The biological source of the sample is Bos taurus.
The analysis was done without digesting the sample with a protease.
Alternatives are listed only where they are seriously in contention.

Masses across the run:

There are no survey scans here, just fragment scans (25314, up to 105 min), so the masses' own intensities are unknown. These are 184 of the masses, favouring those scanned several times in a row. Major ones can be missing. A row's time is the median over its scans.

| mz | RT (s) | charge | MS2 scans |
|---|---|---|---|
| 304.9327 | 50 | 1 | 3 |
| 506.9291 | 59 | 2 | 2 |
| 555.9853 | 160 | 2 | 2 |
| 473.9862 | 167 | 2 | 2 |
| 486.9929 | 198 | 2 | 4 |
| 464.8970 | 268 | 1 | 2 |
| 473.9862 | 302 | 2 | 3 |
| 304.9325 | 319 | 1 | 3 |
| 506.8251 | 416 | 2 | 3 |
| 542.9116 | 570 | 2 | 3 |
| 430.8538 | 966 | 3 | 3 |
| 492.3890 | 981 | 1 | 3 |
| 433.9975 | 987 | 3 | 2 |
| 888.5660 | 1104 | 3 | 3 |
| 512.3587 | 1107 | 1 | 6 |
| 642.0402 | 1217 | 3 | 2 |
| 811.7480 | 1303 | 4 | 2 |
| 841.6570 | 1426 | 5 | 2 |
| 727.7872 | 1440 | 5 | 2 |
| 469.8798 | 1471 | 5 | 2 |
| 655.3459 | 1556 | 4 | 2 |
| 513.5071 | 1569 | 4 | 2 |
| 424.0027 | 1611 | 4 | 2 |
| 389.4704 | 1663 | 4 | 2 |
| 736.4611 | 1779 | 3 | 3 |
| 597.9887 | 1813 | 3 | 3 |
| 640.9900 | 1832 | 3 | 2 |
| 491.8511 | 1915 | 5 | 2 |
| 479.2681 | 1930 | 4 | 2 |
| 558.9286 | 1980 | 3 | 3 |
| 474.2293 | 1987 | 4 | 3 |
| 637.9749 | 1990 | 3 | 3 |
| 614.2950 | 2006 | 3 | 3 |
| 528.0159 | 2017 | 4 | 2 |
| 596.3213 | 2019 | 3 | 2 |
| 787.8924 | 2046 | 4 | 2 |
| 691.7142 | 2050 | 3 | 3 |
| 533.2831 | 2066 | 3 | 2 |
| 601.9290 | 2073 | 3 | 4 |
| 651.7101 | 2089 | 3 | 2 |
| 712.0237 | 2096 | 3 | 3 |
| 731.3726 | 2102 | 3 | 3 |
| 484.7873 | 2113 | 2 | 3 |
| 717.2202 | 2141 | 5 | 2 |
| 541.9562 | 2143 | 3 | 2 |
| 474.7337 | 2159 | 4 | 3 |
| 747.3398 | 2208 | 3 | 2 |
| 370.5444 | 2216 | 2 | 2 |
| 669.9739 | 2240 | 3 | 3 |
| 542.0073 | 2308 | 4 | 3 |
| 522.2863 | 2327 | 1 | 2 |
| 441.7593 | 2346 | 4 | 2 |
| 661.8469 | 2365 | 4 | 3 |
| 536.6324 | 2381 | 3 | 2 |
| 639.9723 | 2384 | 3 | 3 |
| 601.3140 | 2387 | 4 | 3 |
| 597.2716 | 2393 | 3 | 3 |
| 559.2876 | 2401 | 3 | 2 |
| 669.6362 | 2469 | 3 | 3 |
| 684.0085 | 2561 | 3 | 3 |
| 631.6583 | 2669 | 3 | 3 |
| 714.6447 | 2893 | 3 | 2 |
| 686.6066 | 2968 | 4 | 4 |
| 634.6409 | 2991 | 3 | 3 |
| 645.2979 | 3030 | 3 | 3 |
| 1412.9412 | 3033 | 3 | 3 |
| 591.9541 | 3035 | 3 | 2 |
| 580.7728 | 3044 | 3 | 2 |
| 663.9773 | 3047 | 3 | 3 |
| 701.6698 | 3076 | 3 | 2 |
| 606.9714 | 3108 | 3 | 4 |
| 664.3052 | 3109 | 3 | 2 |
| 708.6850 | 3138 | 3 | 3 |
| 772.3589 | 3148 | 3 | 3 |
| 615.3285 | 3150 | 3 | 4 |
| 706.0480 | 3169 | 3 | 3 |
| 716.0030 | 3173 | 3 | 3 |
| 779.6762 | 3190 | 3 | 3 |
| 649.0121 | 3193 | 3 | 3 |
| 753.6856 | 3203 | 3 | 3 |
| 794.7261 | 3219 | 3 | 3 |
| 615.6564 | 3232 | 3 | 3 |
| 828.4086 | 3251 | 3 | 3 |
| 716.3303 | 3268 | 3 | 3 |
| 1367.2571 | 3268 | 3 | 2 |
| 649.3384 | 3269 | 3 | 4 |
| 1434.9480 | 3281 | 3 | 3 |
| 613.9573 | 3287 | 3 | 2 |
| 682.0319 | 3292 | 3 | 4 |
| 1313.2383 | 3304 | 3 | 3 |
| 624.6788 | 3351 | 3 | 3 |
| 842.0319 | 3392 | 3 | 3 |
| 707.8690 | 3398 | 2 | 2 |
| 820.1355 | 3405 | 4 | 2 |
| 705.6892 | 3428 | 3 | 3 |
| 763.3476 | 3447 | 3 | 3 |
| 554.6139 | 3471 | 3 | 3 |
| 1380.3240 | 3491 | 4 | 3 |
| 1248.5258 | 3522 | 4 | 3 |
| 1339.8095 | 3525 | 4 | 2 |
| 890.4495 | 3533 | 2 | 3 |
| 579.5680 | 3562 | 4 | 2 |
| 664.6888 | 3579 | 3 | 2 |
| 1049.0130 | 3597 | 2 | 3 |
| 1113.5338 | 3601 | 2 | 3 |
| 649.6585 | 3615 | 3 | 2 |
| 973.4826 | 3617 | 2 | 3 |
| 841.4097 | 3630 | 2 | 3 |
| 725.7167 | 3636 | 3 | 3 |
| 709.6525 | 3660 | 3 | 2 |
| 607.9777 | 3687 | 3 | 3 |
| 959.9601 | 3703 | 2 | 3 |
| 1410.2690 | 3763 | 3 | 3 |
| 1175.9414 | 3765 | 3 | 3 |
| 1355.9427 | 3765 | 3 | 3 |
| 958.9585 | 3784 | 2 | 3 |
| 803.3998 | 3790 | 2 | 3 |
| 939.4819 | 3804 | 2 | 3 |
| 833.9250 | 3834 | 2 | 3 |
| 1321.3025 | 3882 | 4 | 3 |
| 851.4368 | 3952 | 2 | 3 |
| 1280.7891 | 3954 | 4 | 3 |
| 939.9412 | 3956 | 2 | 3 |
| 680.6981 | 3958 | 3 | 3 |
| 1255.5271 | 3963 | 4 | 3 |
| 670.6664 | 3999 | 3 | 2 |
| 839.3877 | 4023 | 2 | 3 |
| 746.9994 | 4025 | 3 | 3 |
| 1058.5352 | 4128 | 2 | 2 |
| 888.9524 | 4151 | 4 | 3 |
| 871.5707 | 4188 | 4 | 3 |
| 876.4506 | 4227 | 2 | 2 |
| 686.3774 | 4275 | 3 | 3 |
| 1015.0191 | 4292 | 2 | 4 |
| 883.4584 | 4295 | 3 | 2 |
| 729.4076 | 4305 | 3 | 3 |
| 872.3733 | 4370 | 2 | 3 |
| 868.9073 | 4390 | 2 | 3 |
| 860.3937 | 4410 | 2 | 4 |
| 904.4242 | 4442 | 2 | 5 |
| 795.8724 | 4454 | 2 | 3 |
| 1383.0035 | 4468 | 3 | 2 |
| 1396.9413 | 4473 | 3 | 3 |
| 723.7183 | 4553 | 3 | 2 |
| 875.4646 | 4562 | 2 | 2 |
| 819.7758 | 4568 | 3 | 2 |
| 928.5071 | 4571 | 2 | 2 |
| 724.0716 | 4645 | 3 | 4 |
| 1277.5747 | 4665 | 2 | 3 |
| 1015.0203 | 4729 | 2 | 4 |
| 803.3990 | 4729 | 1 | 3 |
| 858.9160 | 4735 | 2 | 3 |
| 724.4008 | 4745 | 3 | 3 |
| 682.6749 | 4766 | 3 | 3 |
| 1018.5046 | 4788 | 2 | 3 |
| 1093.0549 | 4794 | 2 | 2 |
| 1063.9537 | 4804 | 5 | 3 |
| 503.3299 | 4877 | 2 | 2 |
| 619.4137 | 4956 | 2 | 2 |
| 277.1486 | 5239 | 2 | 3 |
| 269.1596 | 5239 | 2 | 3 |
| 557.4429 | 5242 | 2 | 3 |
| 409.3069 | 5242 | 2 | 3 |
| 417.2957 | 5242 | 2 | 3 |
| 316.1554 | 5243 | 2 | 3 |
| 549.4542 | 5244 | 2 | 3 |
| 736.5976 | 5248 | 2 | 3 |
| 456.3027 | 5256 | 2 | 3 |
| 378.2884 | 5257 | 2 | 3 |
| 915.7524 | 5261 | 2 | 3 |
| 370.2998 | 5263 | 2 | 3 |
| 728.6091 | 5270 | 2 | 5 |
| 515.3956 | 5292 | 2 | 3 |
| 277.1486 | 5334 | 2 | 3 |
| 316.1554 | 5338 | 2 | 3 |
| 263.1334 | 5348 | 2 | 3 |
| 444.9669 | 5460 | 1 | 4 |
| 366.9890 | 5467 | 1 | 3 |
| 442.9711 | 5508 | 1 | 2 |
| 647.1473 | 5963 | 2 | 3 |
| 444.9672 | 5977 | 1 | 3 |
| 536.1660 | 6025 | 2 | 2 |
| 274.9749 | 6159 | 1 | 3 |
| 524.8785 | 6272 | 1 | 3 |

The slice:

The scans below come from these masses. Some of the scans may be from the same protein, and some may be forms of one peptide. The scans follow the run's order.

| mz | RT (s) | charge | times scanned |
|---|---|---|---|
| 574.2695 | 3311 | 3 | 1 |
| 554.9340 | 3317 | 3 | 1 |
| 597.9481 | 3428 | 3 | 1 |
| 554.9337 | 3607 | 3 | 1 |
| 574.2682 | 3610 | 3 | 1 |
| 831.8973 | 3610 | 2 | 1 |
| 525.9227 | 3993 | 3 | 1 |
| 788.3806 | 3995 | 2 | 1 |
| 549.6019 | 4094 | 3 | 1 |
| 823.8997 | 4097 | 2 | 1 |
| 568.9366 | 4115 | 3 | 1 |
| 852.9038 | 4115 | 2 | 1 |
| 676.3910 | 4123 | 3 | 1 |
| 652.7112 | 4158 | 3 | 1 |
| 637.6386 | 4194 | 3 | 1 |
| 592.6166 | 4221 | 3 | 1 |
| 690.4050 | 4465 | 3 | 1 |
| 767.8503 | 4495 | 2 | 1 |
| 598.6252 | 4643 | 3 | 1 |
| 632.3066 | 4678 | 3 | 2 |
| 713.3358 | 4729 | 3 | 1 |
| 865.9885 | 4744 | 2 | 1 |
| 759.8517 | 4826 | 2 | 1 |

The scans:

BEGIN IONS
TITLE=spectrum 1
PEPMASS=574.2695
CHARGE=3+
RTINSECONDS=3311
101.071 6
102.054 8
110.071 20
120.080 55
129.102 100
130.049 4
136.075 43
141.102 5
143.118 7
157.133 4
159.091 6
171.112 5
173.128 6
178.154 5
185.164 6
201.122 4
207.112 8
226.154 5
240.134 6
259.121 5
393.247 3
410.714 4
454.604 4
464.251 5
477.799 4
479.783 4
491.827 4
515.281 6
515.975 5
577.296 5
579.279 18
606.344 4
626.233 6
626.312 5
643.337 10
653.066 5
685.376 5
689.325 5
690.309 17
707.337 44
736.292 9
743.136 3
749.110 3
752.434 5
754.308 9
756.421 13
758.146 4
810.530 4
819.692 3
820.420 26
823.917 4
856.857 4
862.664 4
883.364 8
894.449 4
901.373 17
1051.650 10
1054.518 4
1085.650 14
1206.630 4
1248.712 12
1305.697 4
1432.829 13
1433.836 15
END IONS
Call: EKDMYSFLQDM[Oxidation]GLK
ID confidence: fairly high
Protein: Alpha-2-macroglobulin (A2M, Q7SIH1)
Marked peaks: 101.071: immonium Q, 102.054: a1, 120.080: immonium F, 129.102: y1-18, 136.075: immonium Y, 143.118: int(GL-28), 171.112: int(GL), 240.134: b2-18, 410.714: y7^2+, 464.251: y4, 515.281: y5-64, 579.279: y5, 643.337: y6-64, 689.325: y6-18, 690.309: y6-17, 707.337: y6, 736.292: b6-18, 754.308: b6, 756.421: y7-64, 820.420: y7, 883.364: b7-18, 901.373: b7, 1054.518: y9

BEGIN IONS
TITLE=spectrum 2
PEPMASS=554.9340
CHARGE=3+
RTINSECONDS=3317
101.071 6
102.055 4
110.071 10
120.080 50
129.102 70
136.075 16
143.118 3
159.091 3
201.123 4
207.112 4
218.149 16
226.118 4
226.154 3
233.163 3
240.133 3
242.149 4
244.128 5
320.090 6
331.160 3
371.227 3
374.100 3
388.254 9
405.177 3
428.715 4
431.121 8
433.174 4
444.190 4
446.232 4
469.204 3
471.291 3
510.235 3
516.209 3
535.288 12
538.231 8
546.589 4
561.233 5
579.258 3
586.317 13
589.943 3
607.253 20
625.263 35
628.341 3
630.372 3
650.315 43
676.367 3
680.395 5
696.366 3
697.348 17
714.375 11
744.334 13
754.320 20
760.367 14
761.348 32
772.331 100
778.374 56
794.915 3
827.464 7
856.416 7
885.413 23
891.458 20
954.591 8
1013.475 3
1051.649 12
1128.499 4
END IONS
Call: KDMYSFLQDM[Oxidation]GLKA
ID confidence: high
Protein: Alpha-2-macroglobulin (A2M, Q7SIH1)
Marked peaks: 101.071: immonium Q, 120.080: immonium F, 136.075: immonium Y, 201.123: y2-17, 218.149: y2, 226.118: b2-18, 242.149: int(LQ), 244.128: b2, 320.090: int(DM[Oxidation]G), 371.227: y4-17, 388.254: y4, 433.174: int(DM[Oxidation]GL), 446.232: y8^2+, 471.291: y5-64, 510.235: a4, 535.288: y5, 538.231: b4, 586.317: y6-64, 607.253: b5-18, 625.263: b5, 650.315: y6, 714.375: y7-64, 744.334: a6, 754.320: b6-18, 760.367: y7-18, 761.348: y7-17, 772.331: b6, 778.374: y7, 827.464: y8-64, 885.413: b7, 891.458: y8, 1013.475: b8, 1128.499: b9

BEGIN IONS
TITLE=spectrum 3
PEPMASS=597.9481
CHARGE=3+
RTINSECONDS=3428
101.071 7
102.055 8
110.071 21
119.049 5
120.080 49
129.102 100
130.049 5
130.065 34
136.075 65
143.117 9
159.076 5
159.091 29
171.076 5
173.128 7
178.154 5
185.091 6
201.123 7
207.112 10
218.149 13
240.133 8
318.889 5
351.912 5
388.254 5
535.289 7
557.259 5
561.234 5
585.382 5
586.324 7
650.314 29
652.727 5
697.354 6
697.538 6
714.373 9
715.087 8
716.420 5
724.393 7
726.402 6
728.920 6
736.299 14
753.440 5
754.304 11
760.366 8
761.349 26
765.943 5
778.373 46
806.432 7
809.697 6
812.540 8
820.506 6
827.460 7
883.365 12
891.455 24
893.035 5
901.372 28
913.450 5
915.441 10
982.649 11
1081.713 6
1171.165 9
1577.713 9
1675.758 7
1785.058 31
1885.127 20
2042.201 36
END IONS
Relative to scan 1, the neutral mass is about 71.04 Da heavier. Recurring here: scan 1's b6 and b7. Moved by the same mass: scan 1's y4 to 535.289 (y5 here), y5 to 650.314 (y6 here), y6 to 778.373 (y7 here), y7 to 891.455 (y8 here).
Call: EKDMYSFLQDM[Oxidation]GLKA
ID confidence: high
Protein: Alpha-2-macroglobulin (A2M, Q7SIH1)
Marked peaks: 101.071: immonium Q, 102.055: a1, 120.080: immonium F, 136.075: immonium Y, 201.123: y2-17, 218.149: y2, 240.133: b2-18, 388.254: y4, 535.289: y5, 650.314: y6, 714.373: y7-64, 736.299: b6-18, 754.304: b6, 760.366: y7-18, 761.349: y7-17, 778.373: y7, 827.460: y8-64, 883.365: b7-18, 891.455: y8, 901.372: b7

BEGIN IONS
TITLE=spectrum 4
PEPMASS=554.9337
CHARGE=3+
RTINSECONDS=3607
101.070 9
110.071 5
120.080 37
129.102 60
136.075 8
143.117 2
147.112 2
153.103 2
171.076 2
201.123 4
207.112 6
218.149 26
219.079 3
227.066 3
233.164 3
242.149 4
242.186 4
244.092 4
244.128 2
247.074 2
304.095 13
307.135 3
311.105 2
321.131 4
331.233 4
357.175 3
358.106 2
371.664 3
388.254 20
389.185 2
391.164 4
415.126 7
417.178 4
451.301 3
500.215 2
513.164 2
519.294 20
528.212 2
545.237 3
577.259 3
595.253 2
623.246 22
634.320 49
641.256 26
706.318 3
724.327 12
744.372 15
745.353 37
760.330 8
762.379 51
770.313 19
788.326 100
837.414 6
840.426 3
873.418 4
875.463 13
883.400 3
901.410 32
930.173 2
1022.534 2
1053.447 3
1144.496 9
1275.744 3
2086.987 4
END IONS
The same precursor as scan 2, but 5 min later. A modification may sit on another residue here, which would move the fragments between the two sites. Shared peaks include scan 2's b2, y2 and y4.
Call: KDM[Oxidation]YSFLQDMGLKA
ID confidence: high
Protein: Alpha-2-macroglobulin (A2M, Q7SIH1)
Marked peaks: 101.070: immonium Q, 120.080: immonium F, 136.075: immonium Y, 201.123: y2-17, 218.149: y2, 219.079: int(DM-28), 242.149: int(LQ), 242.186: int(LK), 244.092: int(QD), 244.128: b2, 247.074: int(DM), 304.095: int(DMG), 311.105: int(M[Oxidation]Y), 321.131: b5^2+, 331.233: y3, 357.175: int(LQD), 388.254: y4, 391.164: b3, 417.178: int(DMGL), 513.164: int(DM[Oxidation]YS), 519.294: y5, 577.259: b5-64, 623.246: b5-18, 634.320: y6, 641.256: b5, 724.327: b6-64, 744.372: y7-18, 745.353: y7-17, 760.330: a6, 762.379: y7, 770.313: b6-18, 788.326: b6, 837.414: b7-64, 873.418: a7, 875.463: y8, 883.400: b7-18, 901.410: b7, 1022.534: y9, 1144.496: b9

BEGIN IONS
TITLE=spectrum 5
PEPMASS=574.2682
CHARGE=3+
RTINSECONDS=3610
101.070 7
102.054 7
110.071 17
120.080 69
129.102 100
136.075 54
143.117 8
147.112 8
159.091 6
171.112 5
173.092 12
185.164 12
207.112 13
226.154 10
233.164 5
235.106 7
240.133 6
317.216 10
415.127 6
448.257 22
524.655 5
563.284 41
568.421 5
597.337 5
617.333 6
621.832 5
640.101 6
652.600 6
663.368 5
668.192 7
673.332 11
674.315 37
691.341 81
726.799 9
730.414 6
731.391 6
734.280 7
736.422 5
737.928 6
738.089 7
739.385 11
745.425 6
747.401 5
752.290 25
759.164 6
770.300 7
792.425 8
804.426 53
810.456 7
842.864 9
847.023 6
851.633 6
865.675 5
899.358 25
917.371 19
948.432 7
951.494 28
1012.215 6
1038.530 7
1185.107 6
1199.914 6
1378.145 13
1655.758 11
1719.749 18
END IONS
Call: EKDM[Oxidation]YSFLQDMGLK
ID confidence: high
Protein: Alpha-2-macroglobulin (A2M, Q7SIH1)
Marked peaks: 101.070: immonium Q, 102.054: a1, 120.080: immonium F, 129.102: y1-18, 136.075: immonium Y, 143.117: int(GL-28), 147.112: y1, 171.112: int(GL), 207.112: int(SF-28), 235.106: int(SF), 240.133: b2-18, 317.216: y3, 448.257: y4, 563.284: y5, 673.332: y6-18, 674.315: y6-17, 691.341: y6, 752.290: b6-18, 770.300: b6, 804.426: y7, 899.358: b7-18, 917.371: b7, 951.494: y8, 1038.530: y9

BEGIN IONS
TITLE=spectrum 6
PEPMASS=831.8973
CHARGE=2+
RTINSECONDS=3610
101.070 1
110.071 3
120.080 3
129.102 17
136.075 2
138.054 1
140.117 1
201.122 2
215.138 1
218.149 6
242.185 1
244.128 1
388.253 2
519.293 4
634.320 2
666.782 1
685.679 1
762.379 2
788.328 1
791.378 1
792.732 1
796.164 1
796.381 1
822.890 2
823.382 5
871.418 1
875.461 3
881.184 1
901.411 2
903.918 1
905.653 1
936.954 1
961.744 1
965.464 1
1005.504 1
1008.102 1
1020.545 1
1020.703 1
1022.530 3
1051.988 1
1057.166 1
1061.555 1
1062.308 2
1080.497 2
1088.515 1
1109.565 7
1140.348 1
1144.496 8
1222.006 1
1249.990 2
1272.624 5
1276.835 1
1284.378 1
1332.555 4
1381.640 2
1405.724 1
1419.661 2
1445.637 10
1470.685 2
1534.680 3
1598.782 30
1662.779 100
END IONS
The same neutral mass as scan 2, at another charge, but 5 min later. A modification may sit on another residue here, which would move the fragments between the two sites. Shared peaks include that scan's b2, y2 and y4.
Call: KDM[Oxidation]YSFLQDMGLKA
ID confidence: high
Protein: Alpha-2-macroglobulin (A2M, Q7SIH1)
Marked peaks: 101.070: immonium Q, 120.080: immonium F, 136.075: immonium Y, 201.122: y2-17, 218.149: y2, 244.128: b2, 388.253: y4, 519.293: y5, 634.320: y6, 666.782: b11^2+, 762.379: y7, 788.328: b6, 822.890: parent-18^2+, 823.382: parent-17^2+, 875.461: y8, 901.411: b7, 965.464: b8-64, 1005.504: y9-17, 1022.530: y9, 1080.497: b9-64, 1109.565: y10, 1144.496: b9, 1272.624: y11, 1332.555: b11, 1381.640: b12-64, 1419.661: y12, 1445.637: b12, 1470.685: y13-64, 1534.680: y13, 1662.779: parent

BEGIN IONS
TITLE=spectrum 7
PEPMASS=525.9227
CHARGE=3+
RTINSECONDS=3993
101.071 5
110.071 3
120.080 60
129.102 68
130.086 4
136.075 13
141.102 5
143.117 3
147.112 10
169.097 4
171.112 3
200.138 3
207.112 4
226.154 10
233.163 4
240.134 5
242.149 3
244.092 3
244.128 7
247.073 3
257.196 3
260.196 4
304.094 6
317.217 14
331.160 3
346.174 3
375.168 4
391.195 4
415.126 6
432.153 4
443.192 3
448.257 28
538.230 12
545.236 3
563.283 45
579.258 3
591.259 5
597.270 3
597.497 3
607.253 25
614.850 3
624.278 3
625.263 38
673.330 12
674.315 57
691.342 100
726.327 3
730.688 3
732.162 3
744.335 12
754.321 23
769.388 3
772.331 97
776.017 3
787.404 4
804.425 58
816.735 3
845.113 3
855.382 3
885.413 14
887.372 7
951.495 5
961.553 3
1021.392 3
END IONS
Relative to scan 2, the neutral mass is about 87.03 Da lighter. The peaks in common include scan 2's b2, b4, b5, b6 and b7. Moved by the same mass: that scan's y5 to 448.257 (y4 here), y6 to 563.283 (y5 here), y7 to 691.342 (y6 here), y8 to 804.425 (y7 here).
Call: KDMYSFLQDMGLK
ID confidence: high
Protein: Alpha-2-macroglobulin (A2M, Q7SIH1)
Marked peaks: 101.071: immonium Q, 120.080: immonium F, 129.102: y1-18, 130.086: y1-17, 136.075: immonium Y, 143.117: int(GL-28), 147.112: y1, 171.112: int(GL), 242.149: int(LQ), 244.092: int(QD), 244.128: b2, 247.073: int(DM), 260.196: y2, 304.094: int(DMG), 317.217: y3, 346.174: y6^2+, 375.168: b3, 432.153: int(QDMG), 448.257: y4, 538.230: b4, 563.283: y5, 597.270: a5, 607.253: b5-18, 625.263: b5, 673.330: y6-18, 674.315: y6-17, 691.342: y6, 744.335: a6, 754.321: b6-18, 772.331: b6, 787.404: y7-17, 804.425: y7, 885.413: b7, 951.495: y8

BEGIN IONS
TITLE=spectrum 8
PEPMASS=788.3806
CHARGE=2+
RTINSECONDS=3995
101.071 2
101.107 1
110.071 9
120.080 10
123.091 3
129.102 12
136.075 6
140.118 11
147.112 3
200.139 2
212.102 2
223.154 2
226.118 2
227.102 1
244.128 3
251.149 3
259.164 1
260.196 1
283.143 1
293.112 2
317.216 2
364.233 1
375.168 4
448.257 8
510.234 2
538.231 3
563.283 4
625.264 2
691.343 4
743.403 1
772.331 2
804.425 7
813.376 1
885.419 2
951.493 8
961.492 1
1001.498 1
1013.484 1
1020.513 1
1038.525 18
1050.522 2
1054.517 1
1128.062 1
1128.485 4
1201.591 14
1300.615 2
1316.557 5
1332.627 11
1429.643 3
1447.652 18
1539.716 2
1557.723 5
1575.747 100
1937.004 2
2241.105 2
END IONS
Same neutral mass as scan 7, in a different charge state and at about the same time. The peaks in common include that scan's y1, y2, y3, y4, y5, y6, y7 and y8.
Call: KDMYSFLQDMGLK
ID confidence: high
Protein: Alpha-2-macroglobulin (A2M, Q7SIH1)
Marked peaks: 101.071: immonium Q, 101.107: a1, 120.080: immonium F, 129.102: y1-18, 136.075: immonium Y, 147.112: y1, 226.118: b2-18, 227.102: b2-17, 244.128: b2, 260.196: y2, 317.216: y3, 375.168: b3, 448.257: y4, 510.234: a4, 538.231: b4, 563.283: y5, 625.264: b5, 691.343: y6, 772.331: b6, 804.425: y7, 885.419: b7, 951.493: y8, 1020.513: y9-18, 1038.525: y9, 1201.591: y10, 1316.557: b11, 1332.627: y11, 1429.643: b12, 1447.652: y12, 1575.747: parent

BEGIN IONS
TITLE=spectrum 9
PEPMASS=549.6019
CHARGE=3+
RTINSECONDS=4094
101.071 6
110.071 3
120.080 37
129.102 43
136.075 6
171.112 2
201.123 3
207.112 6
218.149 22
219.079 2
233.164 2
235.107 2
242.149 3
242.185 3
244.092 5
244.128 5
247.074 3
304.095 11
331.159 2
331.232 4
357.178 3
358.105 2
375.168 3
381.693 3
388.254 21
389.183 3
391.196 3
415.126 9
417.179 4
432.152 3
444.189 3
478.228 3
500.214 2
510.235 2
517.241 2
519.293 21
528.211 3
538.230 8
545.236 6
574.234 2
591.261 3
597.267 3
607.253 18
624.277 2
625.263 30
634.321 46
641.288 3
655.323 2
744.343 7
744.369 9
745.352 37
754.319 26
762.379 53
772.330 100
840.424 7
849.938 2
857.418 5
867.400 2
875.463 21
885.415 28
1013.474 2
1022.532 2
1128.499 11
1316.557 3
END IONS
Against scan 4, this peptide measures about 16.00 Da lighter. Recurring here: that scan's y2, y3, y4, y5, y6, y7, y8 and y9. Moved by the same mass: that scan's b3 to 375.168, b5 to 625.263, b6 to 772.330, b7 to 885.415, b9 to 1128.499.
Call: KDMYSFLQDMGLKA
ID confidence: high
Protein: Alpha-2-macroglobulin (A2M, Q7SIH1)
Marked peaks: 101.071: immonium Q, 120.080: immonium F, 136.075: immonium Y, 171.112: int(GL), 201.123: y2-17, 207.112: int(SF-28), 218.149: y2, 219.079: int(DM-28), 235.107: int(SF), 242.149: int(LQ), 242.185: int(LK), 244.092: int(QD), 244.128: b2, 247.074: int(DM), 304.095: int(DMG), 331.232: y3, 357.178: int(LQD), 375.168: b3, 381.693: y7^2+, 388.254: y4, 417.179: int(DMGL), 432.152: int(QDMG), 510.235: a4, 519.293: y5, 538.230: b4, 597.267: a5, 607.253: b5-18, 625.263: b5, 634.321: y6, 744.369: y7-18, 745.352: y7-17, 754.319: b6-18, 762.379: y7, 772.330: b6, 857.418: a7, 867.400: b7-18, 875.463: y8, 885.415: b7, 1013.474: b8, 1022.532: y9, 1128.499: b9, 1316.557: b11

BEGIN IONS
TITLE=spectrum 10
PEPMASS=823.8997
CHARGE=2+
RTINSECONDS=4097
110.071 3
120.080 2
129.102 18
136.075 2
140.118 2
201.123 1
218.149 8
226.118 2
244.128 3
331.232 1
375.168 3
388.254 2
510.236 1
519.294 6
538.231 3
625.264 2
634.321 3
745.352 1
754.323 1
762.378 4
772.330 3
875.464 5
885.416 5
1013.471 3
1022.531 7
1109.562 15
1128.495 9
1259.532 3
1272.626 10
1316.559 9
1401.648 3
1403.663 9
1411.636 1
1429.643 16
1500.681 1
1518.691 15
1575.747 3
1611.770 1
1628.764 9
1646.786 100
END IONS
Same neutral mass as scan 9, in a different charge state and at about the same time. Shared peaks include that scan's y2, y3, y4, y5, y6, y7, y8 and y9.
Call: KDMYSFLQDMGLKA
ID confidence: high
Protein: Alpha-2-macroglobulin (A2M, Q7SIH1)
Marked peaks: 120.080: immonium F, 136.075: immonium Y, 201.123: y2-17, 218.149: y2, 226.118: b2-18, 244.128: b2, 331.232: y3, 375.168: b3, 388.254: y4, 510.236: a4, 519.294: y5, 538.231: b4, 625.264: b5, 634.321: y6, 745.352: y7-17, 754.323: b6-18, 762.378: y7, 772.330: b6, 875.464: y8, 885.416: b7, 1013.471: b8, 1022.531: y9, 1109.562: y10, 1128.495: b9, 1259.532: b10, 1272.626: y11, 1316.559: b11, 1401.648: a12, 1403.663: y12, 1411.636: b12-18, 1429.643: b12, 1500.681: y13-18, 1518.691: y13, 1646.786: parent

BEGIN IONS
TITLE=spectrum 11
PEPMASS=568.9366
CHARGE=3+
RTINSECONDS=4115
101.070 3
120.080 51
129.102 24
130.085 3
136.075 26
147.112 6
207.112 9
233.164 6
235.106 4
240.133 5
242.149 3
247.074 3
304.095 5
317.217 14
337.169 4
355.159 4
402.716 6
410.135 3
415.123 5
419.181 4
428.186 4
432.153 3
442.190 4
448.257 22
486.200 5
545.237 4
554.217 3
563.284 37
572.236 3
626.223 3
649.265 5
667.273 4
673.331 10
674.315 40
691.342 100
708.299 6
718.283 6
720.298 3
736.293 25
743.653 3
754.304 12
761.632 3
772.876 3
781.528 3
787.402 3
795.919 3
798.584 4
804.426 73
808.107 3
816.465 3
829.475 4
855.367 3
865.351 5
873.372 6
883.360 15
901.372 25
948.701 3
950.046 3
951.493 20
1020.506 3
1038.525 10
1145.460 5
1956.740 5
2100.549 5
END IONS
Against scan 5, this peptide measures about 15.99 Da lighter. Recurring here: scan 5's y1, y3, y4, y5, y6, y7, y8 and y9. Moved by the same mass: scan 5's b6 to 754.304, b7 to 901.372.
Call: EKDMYSFLQDMGLK
ID confidence: high
Protein: Alpha-2-macroglobulin (A2M, Q7SIH1)
Marked peaks: 101.070: immonium Q, 120.080: immonium F, 129.102: y1-18, 130.085: y1-17, 136.075: immonium Y, 147.112: y1, 207.112: int(SF-28), 235.106: int(SF), 240.133: b2-18, 242.149: int(LQ), 247.074: int(DM), 304.095: int(DMG), 317.217: y3, 337.169: y6-18^2+, 355.159: b3-18, 402.716: y7^2+, 410.135: int(DMY), 432.153: int(QDMG), 448.257: y4, 486.200: b4-18, 563.284: y5, 649.265: b5-18, 667.273: b5, 673.331: y6-18, 674.315: y6-17, 691.342: y6, 736.293: b6-18, 754.304: b6, 787.402: y7-17, 804.426: y7, 873.372: a7, 883.360: b7-18, 901.372: b7, 951.493: y8, 1020.506: y9-18, 1038.525: y9

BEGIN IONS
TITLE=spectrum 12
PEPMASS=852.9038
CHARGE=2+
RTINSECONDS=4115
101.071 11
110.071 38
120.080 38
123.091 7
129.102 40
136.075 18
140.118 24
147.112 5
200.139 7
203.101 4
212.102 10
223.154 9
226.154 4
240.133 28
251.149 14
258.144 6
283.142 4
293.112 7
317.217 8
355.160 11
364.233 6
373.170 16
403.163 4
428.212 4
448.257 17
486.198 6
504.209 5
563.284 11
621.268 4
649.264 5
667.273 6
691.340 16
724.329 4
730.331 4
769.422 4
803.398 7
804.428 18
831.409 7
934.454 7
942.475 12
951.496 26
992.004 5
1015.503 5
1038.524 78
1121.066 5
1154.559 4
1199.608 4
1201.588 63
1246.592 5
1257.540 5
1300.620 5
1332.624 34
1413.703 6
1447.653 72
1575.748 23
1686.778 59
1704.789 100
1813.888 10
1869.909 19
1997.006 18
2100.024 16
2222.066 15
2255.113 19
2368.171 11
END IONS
Same neutral mass as scan 11, at another charge and at about the same time. Recurring here: that scan's y1, y3, y4, y5, y6, y7, y8 and y9.
Call: EKDMYSFLQDMGLK
ID confidence: high
Protein: Alpha-2-macroglobulin (A2M, Q7SIH1)
Marked peaks: 101.071: immonium Q, 120.080: immonium F, 129.102: y1-18, 136.075: immonium Y, 147.112: y1, 240.133: b2-18, 258.144: b2, 317.217: y3, 355.160: b3-18, 373.170: b3, 448.257: y4, 486.198: b4-18, 504.209: b4, 563.284: y5, 649.264: b5-18, 667.273: b5, 691.340: y6, 724.329: y12^2+, 804.428: y7, 951.496: y8, 1038.524: y9, 1201.588: y10, 1257.540: b10, 1332.624: y11, 1447.653: y12, 1575.748: y13, 1704.789: parent

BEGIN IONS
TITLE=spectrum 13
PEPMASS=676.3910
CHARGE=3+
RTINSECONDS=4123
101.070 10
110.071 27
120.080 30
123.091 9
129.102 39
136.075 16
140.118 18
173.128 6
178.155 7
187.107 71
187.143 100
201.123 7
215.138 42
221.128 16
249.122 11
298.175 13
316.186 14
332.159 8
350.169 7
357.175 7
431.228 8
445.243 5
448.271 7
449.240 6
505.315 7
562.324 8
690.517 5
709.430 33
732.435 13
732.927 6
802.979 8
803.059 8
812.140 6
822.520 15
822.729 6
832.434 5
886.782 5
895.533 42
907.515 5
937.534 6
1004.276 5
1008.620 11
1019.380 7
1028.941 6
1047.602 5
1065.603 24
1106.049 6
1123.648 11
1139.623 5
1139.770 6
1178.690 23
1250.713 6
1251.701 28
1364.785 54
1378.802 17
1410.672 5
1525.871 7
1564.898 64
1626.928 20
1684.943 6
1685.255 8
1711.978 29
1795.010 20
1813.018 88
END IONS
Call: TLTFTVLQDIPVRDLKPA
ID confidence: high
Protein: Alpha-2-macroglobulin (A2M, Q7SIH1)
Marked peaks: 101.070: immonium Q, 120.080: immonium F, 173.128: int(TV-28), 187.107: y2, 187.143: a2, 201.123: int(TV), 215.138: b2, 221.128: int(TF-28), 249.122: int(TF), 298.175: b3-18, 316.186: b3, 332.159: int(TFT-18), 350.169: int(TFT), 357.175: int(LQD), 445.243: b4-18, 448.271: y8^2+, 449.240: int(TFTV), 562.324: y10^2+, 709.430: int(PVRDLK), 732.435: y13^2+, 895.533: y8, 1008.620: y9, 1123.648: y10, 1251.701: y11, 1364.785: y12, 1564.898: y14, 1711.978: y15, 1795.010: y16-18, 1813.018: y16

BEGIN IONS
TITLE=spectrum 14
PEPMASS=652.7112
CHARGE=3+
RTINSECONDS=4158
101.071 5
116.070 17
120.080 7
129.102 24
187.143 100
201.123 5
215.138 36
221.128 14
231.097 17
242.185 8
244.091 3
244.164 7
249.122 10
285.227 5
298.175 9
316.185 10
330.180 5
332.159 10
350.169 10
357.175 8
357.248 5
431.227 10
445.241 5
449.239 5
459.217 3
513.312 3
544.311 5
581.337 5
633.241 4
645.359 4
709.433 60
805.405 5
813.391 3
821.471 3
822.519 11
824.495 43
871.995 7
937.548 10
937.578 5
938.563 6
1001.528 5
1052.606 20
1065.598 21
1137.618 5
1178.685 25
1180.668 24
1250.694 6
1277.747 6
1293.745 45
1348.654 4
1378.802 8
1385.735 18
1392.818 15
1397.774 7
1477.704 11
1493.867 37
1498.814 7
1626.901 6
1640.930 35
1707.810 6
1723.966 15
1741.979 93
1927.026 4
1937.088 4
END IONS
Relative to scan 13, the neutral mass is about 71.04 Da lighter. Recurring here: that scan's b2 and b3. Moved by the same mass: that scan's y2 to 116.070 (y1 here), y8 to 824.495 (y7 here), y9 to 937.578 (y8 here), y10 to 1052.606 (y9 here), y11 to 1180.668 (y10 here).
Call: TLTFTVLQDIPVRDLKP
ID confidence: high
Protein: Alpha-2-macroglobulin (A2M, Q7SIH1)
Marked peaks: 101.071: immonium Q, 116.070: y1, 120.080: immonium F, 187.143: a2, 201.123: int(TV), 215.138: b2, 221.128: int(TF-28), 242.185: int(LK), 244.091: int(QD), 244.164: y2, 249.122: int(TF), 298.175: b3-18, 316.185: b3, 332.159: int(TFT-18), 350.169: int(TFT), 357.175: int(LQD), 357.248: y3, 445.241: b4-18, 449.239: int(TFTV), 513.312: int(RDLK), 581.337: int(PVRDL), 645.359: b6-18, 709.433: y6-18, 824.495: y7, 937.578: y8, 1001.528: b9-18, 1052.606: y9, 1180.668: y10, 1293.745: y11, 1392.818: y12, 1493.867: y13, 1640.930: y14, 1723.966: y15-18, 1741.979: y15

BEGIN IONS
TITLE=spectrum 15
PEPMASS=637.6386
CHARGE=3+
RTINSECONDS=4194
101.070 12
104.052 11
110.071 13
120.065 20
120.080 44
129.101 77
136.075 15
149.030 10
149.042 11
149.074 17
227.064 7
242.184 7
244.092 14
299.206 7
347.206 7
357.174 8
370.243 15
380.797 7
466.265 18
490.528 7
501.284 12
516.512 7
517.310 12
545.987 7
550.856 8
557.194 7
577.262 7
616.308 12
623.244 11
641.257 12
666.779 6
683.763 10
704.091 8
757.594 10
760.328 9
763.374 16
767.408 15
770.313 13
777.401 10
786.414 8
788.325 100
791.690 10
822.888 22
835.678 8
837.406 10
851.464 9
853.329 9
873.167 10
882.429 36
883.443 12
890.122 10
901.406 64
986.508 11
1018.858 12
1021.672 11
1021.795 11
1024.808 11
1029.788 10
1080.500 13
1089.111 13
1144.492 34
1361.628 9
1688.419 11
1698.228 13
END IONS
Relative to scan 6, the neutral mass is about 248.11 Da heavier. Shared peaks include that scan's b6, b7, b9 and b11^2+. Shifted by that mass: that scan's y2 to 466.265 (y4 here), y5 to 767.408 (y7 here), y6 to 882.429 (y8 here).
Call: KDM[Oxidation]YSFLQDMGLKAFT
ID confidence: high
Protein: Alpha-2-macroglobulin (A2M, Q7SIH1)
Marked peaks: 101.070: immonium Q, 104.052: immonium M, 120.065: y1, 120.080: immonium F, 136.075: immonium Y, 242.184: int(LK), 244.092: int(QD), 299.206: int(GLK), 347.206: int(KAF), 357.174: int(LQD), 370.243: int(GLKA), 466.265: y4, 577.262: b5-64, 623.244: b5-18, 641.257: b5, 666.779: b11^2+, 760.328: a6, 767.408: y7, 770.313: b6-18, 788.325: b6, 822.888: b14^2+, 837.406: b7-64, 882.429: y8, 901.406: b7, 1080.500: b9-64, 1144.492: b9

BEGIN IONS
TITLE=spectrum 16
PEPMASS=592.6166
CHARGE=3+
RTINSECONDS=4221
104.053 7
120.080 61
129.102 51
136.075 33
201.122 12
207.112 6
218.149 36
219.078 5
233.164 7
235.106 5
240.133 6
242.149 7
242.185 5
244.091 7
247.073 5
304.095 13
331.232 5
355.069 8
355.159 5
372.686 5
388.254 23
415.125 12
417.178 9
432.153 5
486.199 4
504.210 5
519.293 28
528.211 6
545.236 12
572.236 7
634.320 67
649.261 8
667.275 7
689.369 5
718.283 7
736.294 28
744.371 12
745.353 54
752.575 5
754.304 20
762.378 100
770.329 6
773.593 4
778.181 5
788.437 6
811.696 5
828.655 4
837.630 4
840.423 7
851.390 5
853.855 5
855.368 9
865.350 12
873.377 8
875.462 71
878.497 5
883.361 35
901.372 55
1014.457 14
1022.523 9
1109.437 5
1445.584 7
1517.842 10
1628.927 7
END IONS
Against scan 3, this peptide measures about 15.99 Da lighter. The peaks in common include scan 3's b6, b7, y2 and y4. Moved by the same mass: scan 3's y5 to 519.293, y6 to 634.320, y7 to 762.378, y8 to 875.462.
Call: EKDMYSFLQDMGLKA
ID confidence: high
Protein: Alpha-2-macroglobulin (A2M, Q7SIH1)
Marked peaks: 104.053: immonium M, 120.080: immonium F, 136.075: immonium Y, 201.122: y2-17, 207.112: int(SF-28), 218.149: y2, 219.078: int(DM-28), 235.106: int(SF), 240.133: b2-18, 242.149: int(LQ), 242.185: int(LK), 244.091: int(QD), 247.073: int(DM), 304.095: int(DMG), 331.232: y3, 355.159: b3-18, 372.686: y7-18^2+, 388.254: y4, 417.178: int(DMGL), 432.153: int(QDMG), 486.199: b4-18, 504.210: b4, 519.293: y5, 634.320: y6, 649.261: b5-18, 667.275: b5, 736.294: b6-18, 744.371: y7-18, 745.353: y7-17, 754.304: b6, 762.378: y7, 873.377: a7, 875.462: y8, 883.361: b7-18, 901.372: b7, 1014.457: b8, 1022.523: y9

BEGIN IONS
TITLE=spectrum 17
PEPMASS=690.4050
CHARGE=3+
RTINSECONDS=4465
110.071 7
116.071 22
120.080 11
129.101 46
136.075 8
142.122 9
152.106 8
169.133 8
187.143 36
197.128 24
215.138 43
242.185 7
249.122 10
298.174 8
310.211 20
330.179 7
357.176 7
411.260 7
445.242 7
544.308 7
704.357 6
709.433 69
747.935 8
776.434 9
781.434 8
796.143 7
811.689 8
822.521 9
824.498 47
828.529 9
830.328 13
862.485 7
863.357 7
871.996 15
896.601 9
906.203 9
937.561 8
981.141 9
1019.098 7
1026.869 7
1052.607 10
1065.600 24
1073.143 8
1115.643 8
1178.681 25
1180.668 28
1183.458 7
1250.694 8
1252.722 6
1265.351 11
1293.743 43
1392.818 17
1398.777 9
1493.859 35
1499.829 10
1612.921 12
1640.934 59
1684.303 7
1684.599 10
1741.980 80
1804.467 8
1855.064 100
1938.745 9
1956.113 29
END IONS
Relative to scan 14, this peptide measures about 113.08 Da heavier. Recurring here: scan 14's y7, y9, y10, y11, y12, y13, y14 and y15.
Call: LTLTFTVLQDIPVRDLKP
ID confidence: high
Protein: Alpha-2-macroglobulin (A2M, Q7SIH1)
Marked peaks: 116.071: y1, 120.080: immonium F, 187.143: a2, 197.128: b2-18, 215.138: b2, 242.185: int(LK), 249.122: int(TF), 310.211: b3-18, 357.176: int(LQD), 411.260: b4-18, 709.433: y6-18, 824.498: y7, 862.485: y15-18^2+, 1052.607: y9, 1180.668: y10, 1293.743: y11, 1392.818: y12, 1493.859: y13, 1640.934: y14, 1741.980: y15, 1855.064: y16, 1956.113: y17

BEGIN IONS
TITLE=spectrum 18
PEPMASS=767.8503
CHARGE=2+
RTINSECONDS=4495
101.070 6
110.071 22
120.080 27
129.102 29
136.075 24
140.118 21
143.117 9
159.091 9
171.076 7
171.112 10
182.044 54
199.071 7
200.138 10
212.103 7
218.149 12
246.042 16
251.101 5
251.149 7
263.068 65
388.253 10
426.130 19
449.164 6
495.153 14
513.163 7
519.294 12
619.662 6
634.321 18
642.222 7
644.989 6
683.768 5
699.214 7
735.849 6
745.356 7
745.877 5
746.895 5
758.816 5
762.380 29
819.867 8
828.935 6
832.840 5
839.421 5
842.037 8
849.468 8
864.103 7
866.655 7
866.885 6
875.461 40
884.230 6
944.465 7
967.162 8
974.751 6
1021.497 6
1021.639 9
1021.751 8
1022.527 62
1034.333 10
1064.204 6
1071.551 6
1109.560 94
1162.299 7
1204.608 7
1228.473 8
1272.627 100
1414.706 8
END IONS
Relative to scan 4, this peptide measures about 128.09 Da lighter. Shared peaks include scan 4's y2, y4, y5, y6, y7, y8 and y9. Shifted by that mass: that scan's b3 to 263.068 (b2 here), b5 to 513.163 (b4 here).
Call: DM[Oxidation]YSFLQDMGLKA
ID confidence: high
Protein: Alpha-2-macroglobulin (A2M, Q7SIH1)
Marked peaks: 101.070: immonium Q, 120.080: immonium F, 136.075: immonium Y, 143.117: int(GL-28), 171.112: int(GL), 199.071: b2-64, 200.138: y2-18, 218.149: y2, 251.101: int(YS), 263.068: b2, 388.253: y4, 426.130: b3, 449.164: b4-64, 495.153: b4-18, 513.163: b4, 519.294: y5, 634.321: y6, 642.222: b5-18, 735.849: parent-64^2+, 745.356: y7-17, 762.380: y7, 875.461: y8, 1022.527: y9, 1109.560: y10, 1272.627: y11

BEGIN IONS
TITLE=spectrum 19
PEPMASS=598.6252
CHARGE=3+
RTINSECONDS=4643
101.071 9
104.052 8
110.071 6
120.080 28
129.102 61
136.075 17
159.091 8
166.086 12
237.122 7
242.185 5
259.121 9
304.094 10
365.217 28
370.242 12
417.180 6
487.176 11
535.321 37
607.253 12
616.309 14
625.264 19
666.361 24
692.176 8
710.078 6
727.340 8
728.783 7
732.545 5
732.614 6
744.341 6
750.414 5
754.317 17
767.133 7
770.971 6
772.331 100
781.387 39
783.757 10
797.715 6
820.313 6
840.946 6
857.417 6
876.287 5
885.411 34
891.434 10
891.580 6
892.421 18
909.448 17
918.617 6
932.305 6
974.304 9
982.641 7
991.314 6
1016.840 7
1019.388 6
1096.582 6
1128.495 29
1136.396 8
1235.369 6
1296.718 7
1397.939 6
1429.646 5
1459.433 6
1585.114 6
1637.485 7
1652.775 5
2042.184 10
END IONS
Relative to scan 10, this peptide measures about 147.07 Da heavier. Shared peaks include scan 10's b5, b6, b7, b9 and b12. Shifted by that mass: that scan's y2 to 365.217 (y3 here), y4 to 535.321 (y5 here), y5 to 666.361 (y6 here), y6 to 781.387 (y7 here), y7 to 909.448 (y8 here).
Call: KDMYSFLQDMGLKAF
ID confidence: high
Protein: Alpha-2-macroglobulin (A2M, Q7SIH1)
Marked peaks: 101.071: immonium Q, 104.052: immonium M, 120.080: immonium F, 136.075: immonium Y, 166.086: y1, 237.122: y2, 242.185: int(LK), 304.094: int(DMG), 365.217: y3, 370.242: int(GLKA), 417.180: int(DMGL), 535.321: y5, 607.253: b5-18, 625.264: b5, 666.361: y6, 754.317: b6-18, 772.331: b6, 781.387: y7, 857.417: a7, 885.411: b7, 891.434: y8-18, 892.421: y8-17, 909.448: y8, 1128.495: b9, 1429.646: b12

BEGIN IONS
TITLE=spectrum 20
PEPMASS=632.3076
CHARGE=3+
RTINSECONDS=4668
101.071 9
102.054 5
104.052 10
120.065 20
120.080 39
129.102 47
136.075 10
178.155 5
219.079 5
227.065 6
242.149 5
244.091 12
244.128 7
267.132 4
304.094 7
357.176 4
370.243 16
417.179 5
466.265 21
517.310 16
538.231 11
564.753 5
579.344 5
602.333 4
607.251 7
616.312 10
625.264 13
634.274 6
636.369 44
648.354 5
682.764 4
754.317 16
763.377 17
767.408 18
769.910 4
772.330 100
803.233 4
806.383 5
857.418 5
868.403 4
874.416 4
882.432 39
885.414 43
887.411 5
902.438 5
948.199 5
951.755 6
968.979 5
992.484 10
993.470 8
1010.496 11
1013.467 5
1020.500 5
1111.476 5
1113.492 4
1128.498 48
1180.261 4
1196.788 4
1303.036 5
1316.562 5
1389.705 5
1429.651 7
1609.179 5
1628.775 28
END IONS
Against scan 15, this peptide measures about 15.99 Da lighter. The peaks in common include that scan's y1, y4, y7 and y8. Moved by the same mass: that scan's b5 to 625.264, b6 to 772.330, b7 to 885.414, b9 to 1128.498.
Call: KDMYSFLQDMGLKAFT
ID confidence: high
Protein: Alpha-2-macroglobulin (A2M, Q7SIH1)
Marked peaks: 101.071: immonium Q, 102.054: y1-18, 104.052: immonium M, 120.065: y1, 120.080: immonium F, 136.075: immonium Y, 242.149: int(LQ), 244.091: int(QD), 244.128: b2, 267.132: y2, 304.094: int(DMG), 357.176: int(LQD), 370.243: int(GLKA), 417.179: int(DMGL), 466.265: y4, 538.231: b4, 564.753: b9^2+, 579.344: y5, 607.251: b5-18, 625.264: b5, 636.369: y6, 754.317: b6-18, 767.408: y7, 772.330: b6, 806.383: b14-17^2+, 857.418: a7, 882.432: y8, 885.414: b7, 992.484: y9-18, 993.470: y9-17, 1010.496: y9, 1013.467: b8, 1111.476: b9-17, 1128.498: b9, 1316.562: b11, 1429.651: b12, 1628.775: b14

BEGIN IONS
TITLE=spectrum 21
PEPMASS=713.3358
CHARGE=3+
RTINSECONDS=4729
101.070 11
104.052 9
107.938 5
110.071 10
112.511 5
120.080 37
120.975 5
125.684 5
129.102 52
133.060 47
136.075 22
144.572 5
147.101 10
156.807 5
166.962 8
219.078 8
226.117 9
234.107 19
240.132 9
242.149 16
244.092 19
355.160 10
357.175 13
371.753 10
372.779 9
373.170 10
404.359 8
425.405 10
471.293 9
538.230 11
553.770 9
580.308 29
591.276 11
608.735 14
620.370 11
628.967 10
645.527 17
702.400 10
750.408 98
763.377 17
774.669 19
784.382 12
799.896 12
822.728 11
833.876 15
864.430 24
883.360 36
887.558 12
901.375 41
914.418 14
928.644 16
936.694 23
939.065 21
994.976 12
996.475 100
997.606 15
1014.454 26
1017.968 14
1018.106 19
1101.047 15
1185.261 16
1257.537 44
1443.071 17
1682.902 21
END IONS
Against scan 16, the neutral mass is about 362.16 Da heavier. Shared peaks include that scan's b7 and b8. Moved by the same mass: that scan's y2 to 580.308 (y5 here), y4 to 750.408 (y7 here), y6 to 996.475 (y9 here).
Call: EKDMYSFLQDMGLKAFTN
ID confidence: high
Protein: Alpha-2-macroglobulin (A2M, Q7SIH1)
Marked peaks: 101.070: immonium Q, 104.052: immonium M, 120.080: immonium F, 133.060: y1, 136.075: immonium Y, 234.107: y2, 240.132: b2-18, 242.149: int(LQ), 244.092: b4-17^2+, 355.160: b3-18, 357.175: int(LQD), 373.170: b3, 538.230: int(KDMY), 553.770: y10-18^2+, 580.308: y5, 750.408: y7, 864.430: y8-17, 883.360: b7-18, 901.375: b7, 996.475: y9, 1014.454: b8, 1257.537: b10

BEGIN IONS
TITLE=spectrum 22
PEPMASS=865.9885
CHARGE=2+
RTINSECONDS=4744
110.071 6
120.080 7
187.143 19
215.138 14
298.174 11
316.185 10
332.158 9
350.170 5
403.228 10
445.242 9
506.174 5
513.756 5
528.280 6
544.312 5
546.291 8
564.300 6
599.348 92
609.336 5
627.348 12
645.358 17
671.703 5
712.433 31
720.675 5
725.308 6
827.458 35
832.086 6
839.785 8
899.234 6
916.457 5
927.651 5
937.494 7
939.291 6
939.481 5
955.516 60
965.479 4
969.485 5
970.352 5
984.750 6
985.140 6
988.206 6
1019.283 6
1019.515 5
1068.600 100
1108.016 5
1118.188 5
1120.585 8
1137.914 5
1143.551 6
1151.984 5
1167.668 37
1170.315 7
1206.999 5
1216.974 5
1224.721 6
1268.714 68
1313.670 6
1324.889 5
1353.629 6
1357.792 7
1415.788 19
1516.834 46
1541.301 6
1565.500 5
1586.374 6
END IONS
Relative to scan 14, this peptide measures about 225.15 Da lighter. The peaks in common include that scan's b2 and b3. Shifted by that mass: scan 14's y7 to 599.348 (y5 here), y8 to 712.433 (y6 here), y9 to 827.458 (y7 here), y10 to 955.516 (y8 here), y11 to 1068.600 (y9 here).
Call: TLTFTVLQDIPVRDL
ID confidence: high
Protein: Alpha-2-macroglobulin (A2M, Q7SIH1)
Marked peaks: 120.080: immonium F, 187.143: a2, 215.138: b2, 298.174: b3-18, 316.185: b3, 332.158: int(TFT-18), 350.170: int(TFT), 403.228: y3, 445.242: b4-18, 546.291: b5-18, 564.300: b5, 599.348: y5, 645.358: b6-18, 712.433: y6, 827.458: y7, 955.516: y8, 1068.600: y9, 1167.668: y10, 1268.714: y11, 1415.788: y12, 1516.834: y13

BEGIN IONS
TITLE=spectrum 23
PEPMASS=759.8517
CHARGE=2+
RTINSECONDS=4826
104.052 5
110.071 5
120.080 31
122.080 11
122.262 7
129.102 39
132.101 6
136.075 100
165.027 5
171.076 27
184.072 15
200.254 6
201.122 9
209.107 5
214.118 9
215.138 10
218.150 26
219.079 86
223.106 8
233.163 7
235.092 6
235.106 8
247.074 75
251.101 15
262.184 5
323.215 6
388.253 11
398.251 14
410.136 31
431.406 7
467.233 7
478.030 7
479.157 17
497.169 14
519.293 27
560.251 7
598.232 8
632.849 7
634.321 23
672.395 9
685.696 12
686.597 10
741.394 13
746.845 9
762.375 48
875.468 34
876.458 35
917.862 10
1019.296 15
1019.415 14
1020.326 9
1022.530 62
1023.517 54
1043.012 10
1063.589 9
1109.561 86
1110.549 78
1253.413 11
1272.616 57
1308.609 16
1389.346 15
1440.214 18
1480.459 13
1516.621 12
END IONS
Compared with scan 18, the neutral mass is about 16.00 Da lighter. Recurring here: that scan's y4, y5, y6, y7, y8, y9, y10 and y11. Shifted by that mass: scan 18's b2 to 247.074, b3 to 410.136, b4 to 497.169.
Call: DMYSFLQDMGLKA
ID confidence: high
Protein: Alpha-2-macroglobulin (A2M, Q7SIH1)
Marked peaks: 104.052: immonium M, 120.080: immonium F, 136.075: immonium Y, 201.122: y2-17, 218.150: y2, 219.079: a2, 223.106: int(YS-28), 235.106: int(SF), 247.074: b2, 251.101: int(YS), 388.253: y4, 410.136: b3, 479.157: b4-18, 497.169: b4, 519.293: y5, 634.321: y6, 762.375: y7, 875.468: y8, 1022.530: y9, 1109.561: y10, 1272.616: y11

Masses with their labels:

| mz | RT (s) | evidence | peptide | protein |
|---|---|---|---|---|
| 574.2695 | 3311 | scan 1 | EKDMYSFLQDM[Oxidation]GLK | A2M |
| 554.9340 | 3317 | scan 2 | KDMYSFLQDM[Oxidation]GLKA | A2M |
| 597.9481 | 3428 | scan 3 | EKDMYSFLQDM[Oxidation]GLKA | A2M |
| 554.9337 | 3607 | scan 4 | KDM[Oxidation]YSFLQDMGLKA | A2M |
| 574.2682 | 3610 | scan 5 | EKDM[Oxidation]YSFLQDMGLK | A2M |
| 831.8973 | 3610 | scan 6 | KDM[Oxidation]YSFLQDMGLKA | A2M |
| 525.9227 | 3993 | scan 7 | KDMYSFLQDMGLK | A2M |
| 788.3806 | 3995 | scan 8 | KDMYSFLQDMGLK | A2M |
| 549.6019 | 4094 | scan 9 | KDMYSFLQDMGLKA | A2M |
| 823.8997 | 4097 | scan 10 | KDMYSFLQDMGLKA | A2M |
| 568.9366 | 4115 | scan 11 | EKDMYSFLQDMGLK | A2M |
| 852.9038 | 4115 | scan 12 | EKDMYSFLQDMGLK | A2M |
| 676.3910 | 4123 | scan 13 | TLTFTVLQDIPVRDLKPA | A2M |
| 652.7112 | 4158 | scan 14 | TLTFTVLQDIPVRDLKP | A2M |
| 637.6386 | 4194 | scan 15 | KDM[Oxidation]YSFLQDMGLKAFT | A2M |
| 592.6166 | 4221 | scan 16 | EKDMYSFLQDMGLKA | A2M |
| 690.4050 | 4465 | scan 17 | LTLTFTVLQDIPVRDLKP | A2M |
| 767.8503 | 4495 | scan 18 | DM[Oxidation]YSFLQDMGLKA | A2M |
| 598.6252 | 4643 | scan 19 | KDMYSFLQDMGLKAF | A2M |
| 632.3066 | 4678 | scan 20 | KDMYSFLQDMGLKAFT | A2M |
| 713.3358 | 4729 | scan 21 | EKDMYSFLQDMGLKAFTN | A2M |
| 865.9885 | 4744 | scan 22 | TLTFTVLQDIPVRDL | A2M |
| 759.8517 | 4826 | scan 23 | DMYSFLQDMGLKA | A2M |

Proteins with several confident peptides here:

- Scans 1, 2, 3, 4, 5, 6, 7, 8, 9, 10, 11, 12, 13, 14, 15, 16, 17, 18, 19, 20, 21, 22 and 23: 12 peptides of Alpha-2-macroglobulin (A2M, Q7SIH1). These scans cover residues 665-682 and 1463-1481 of its 1510 residues.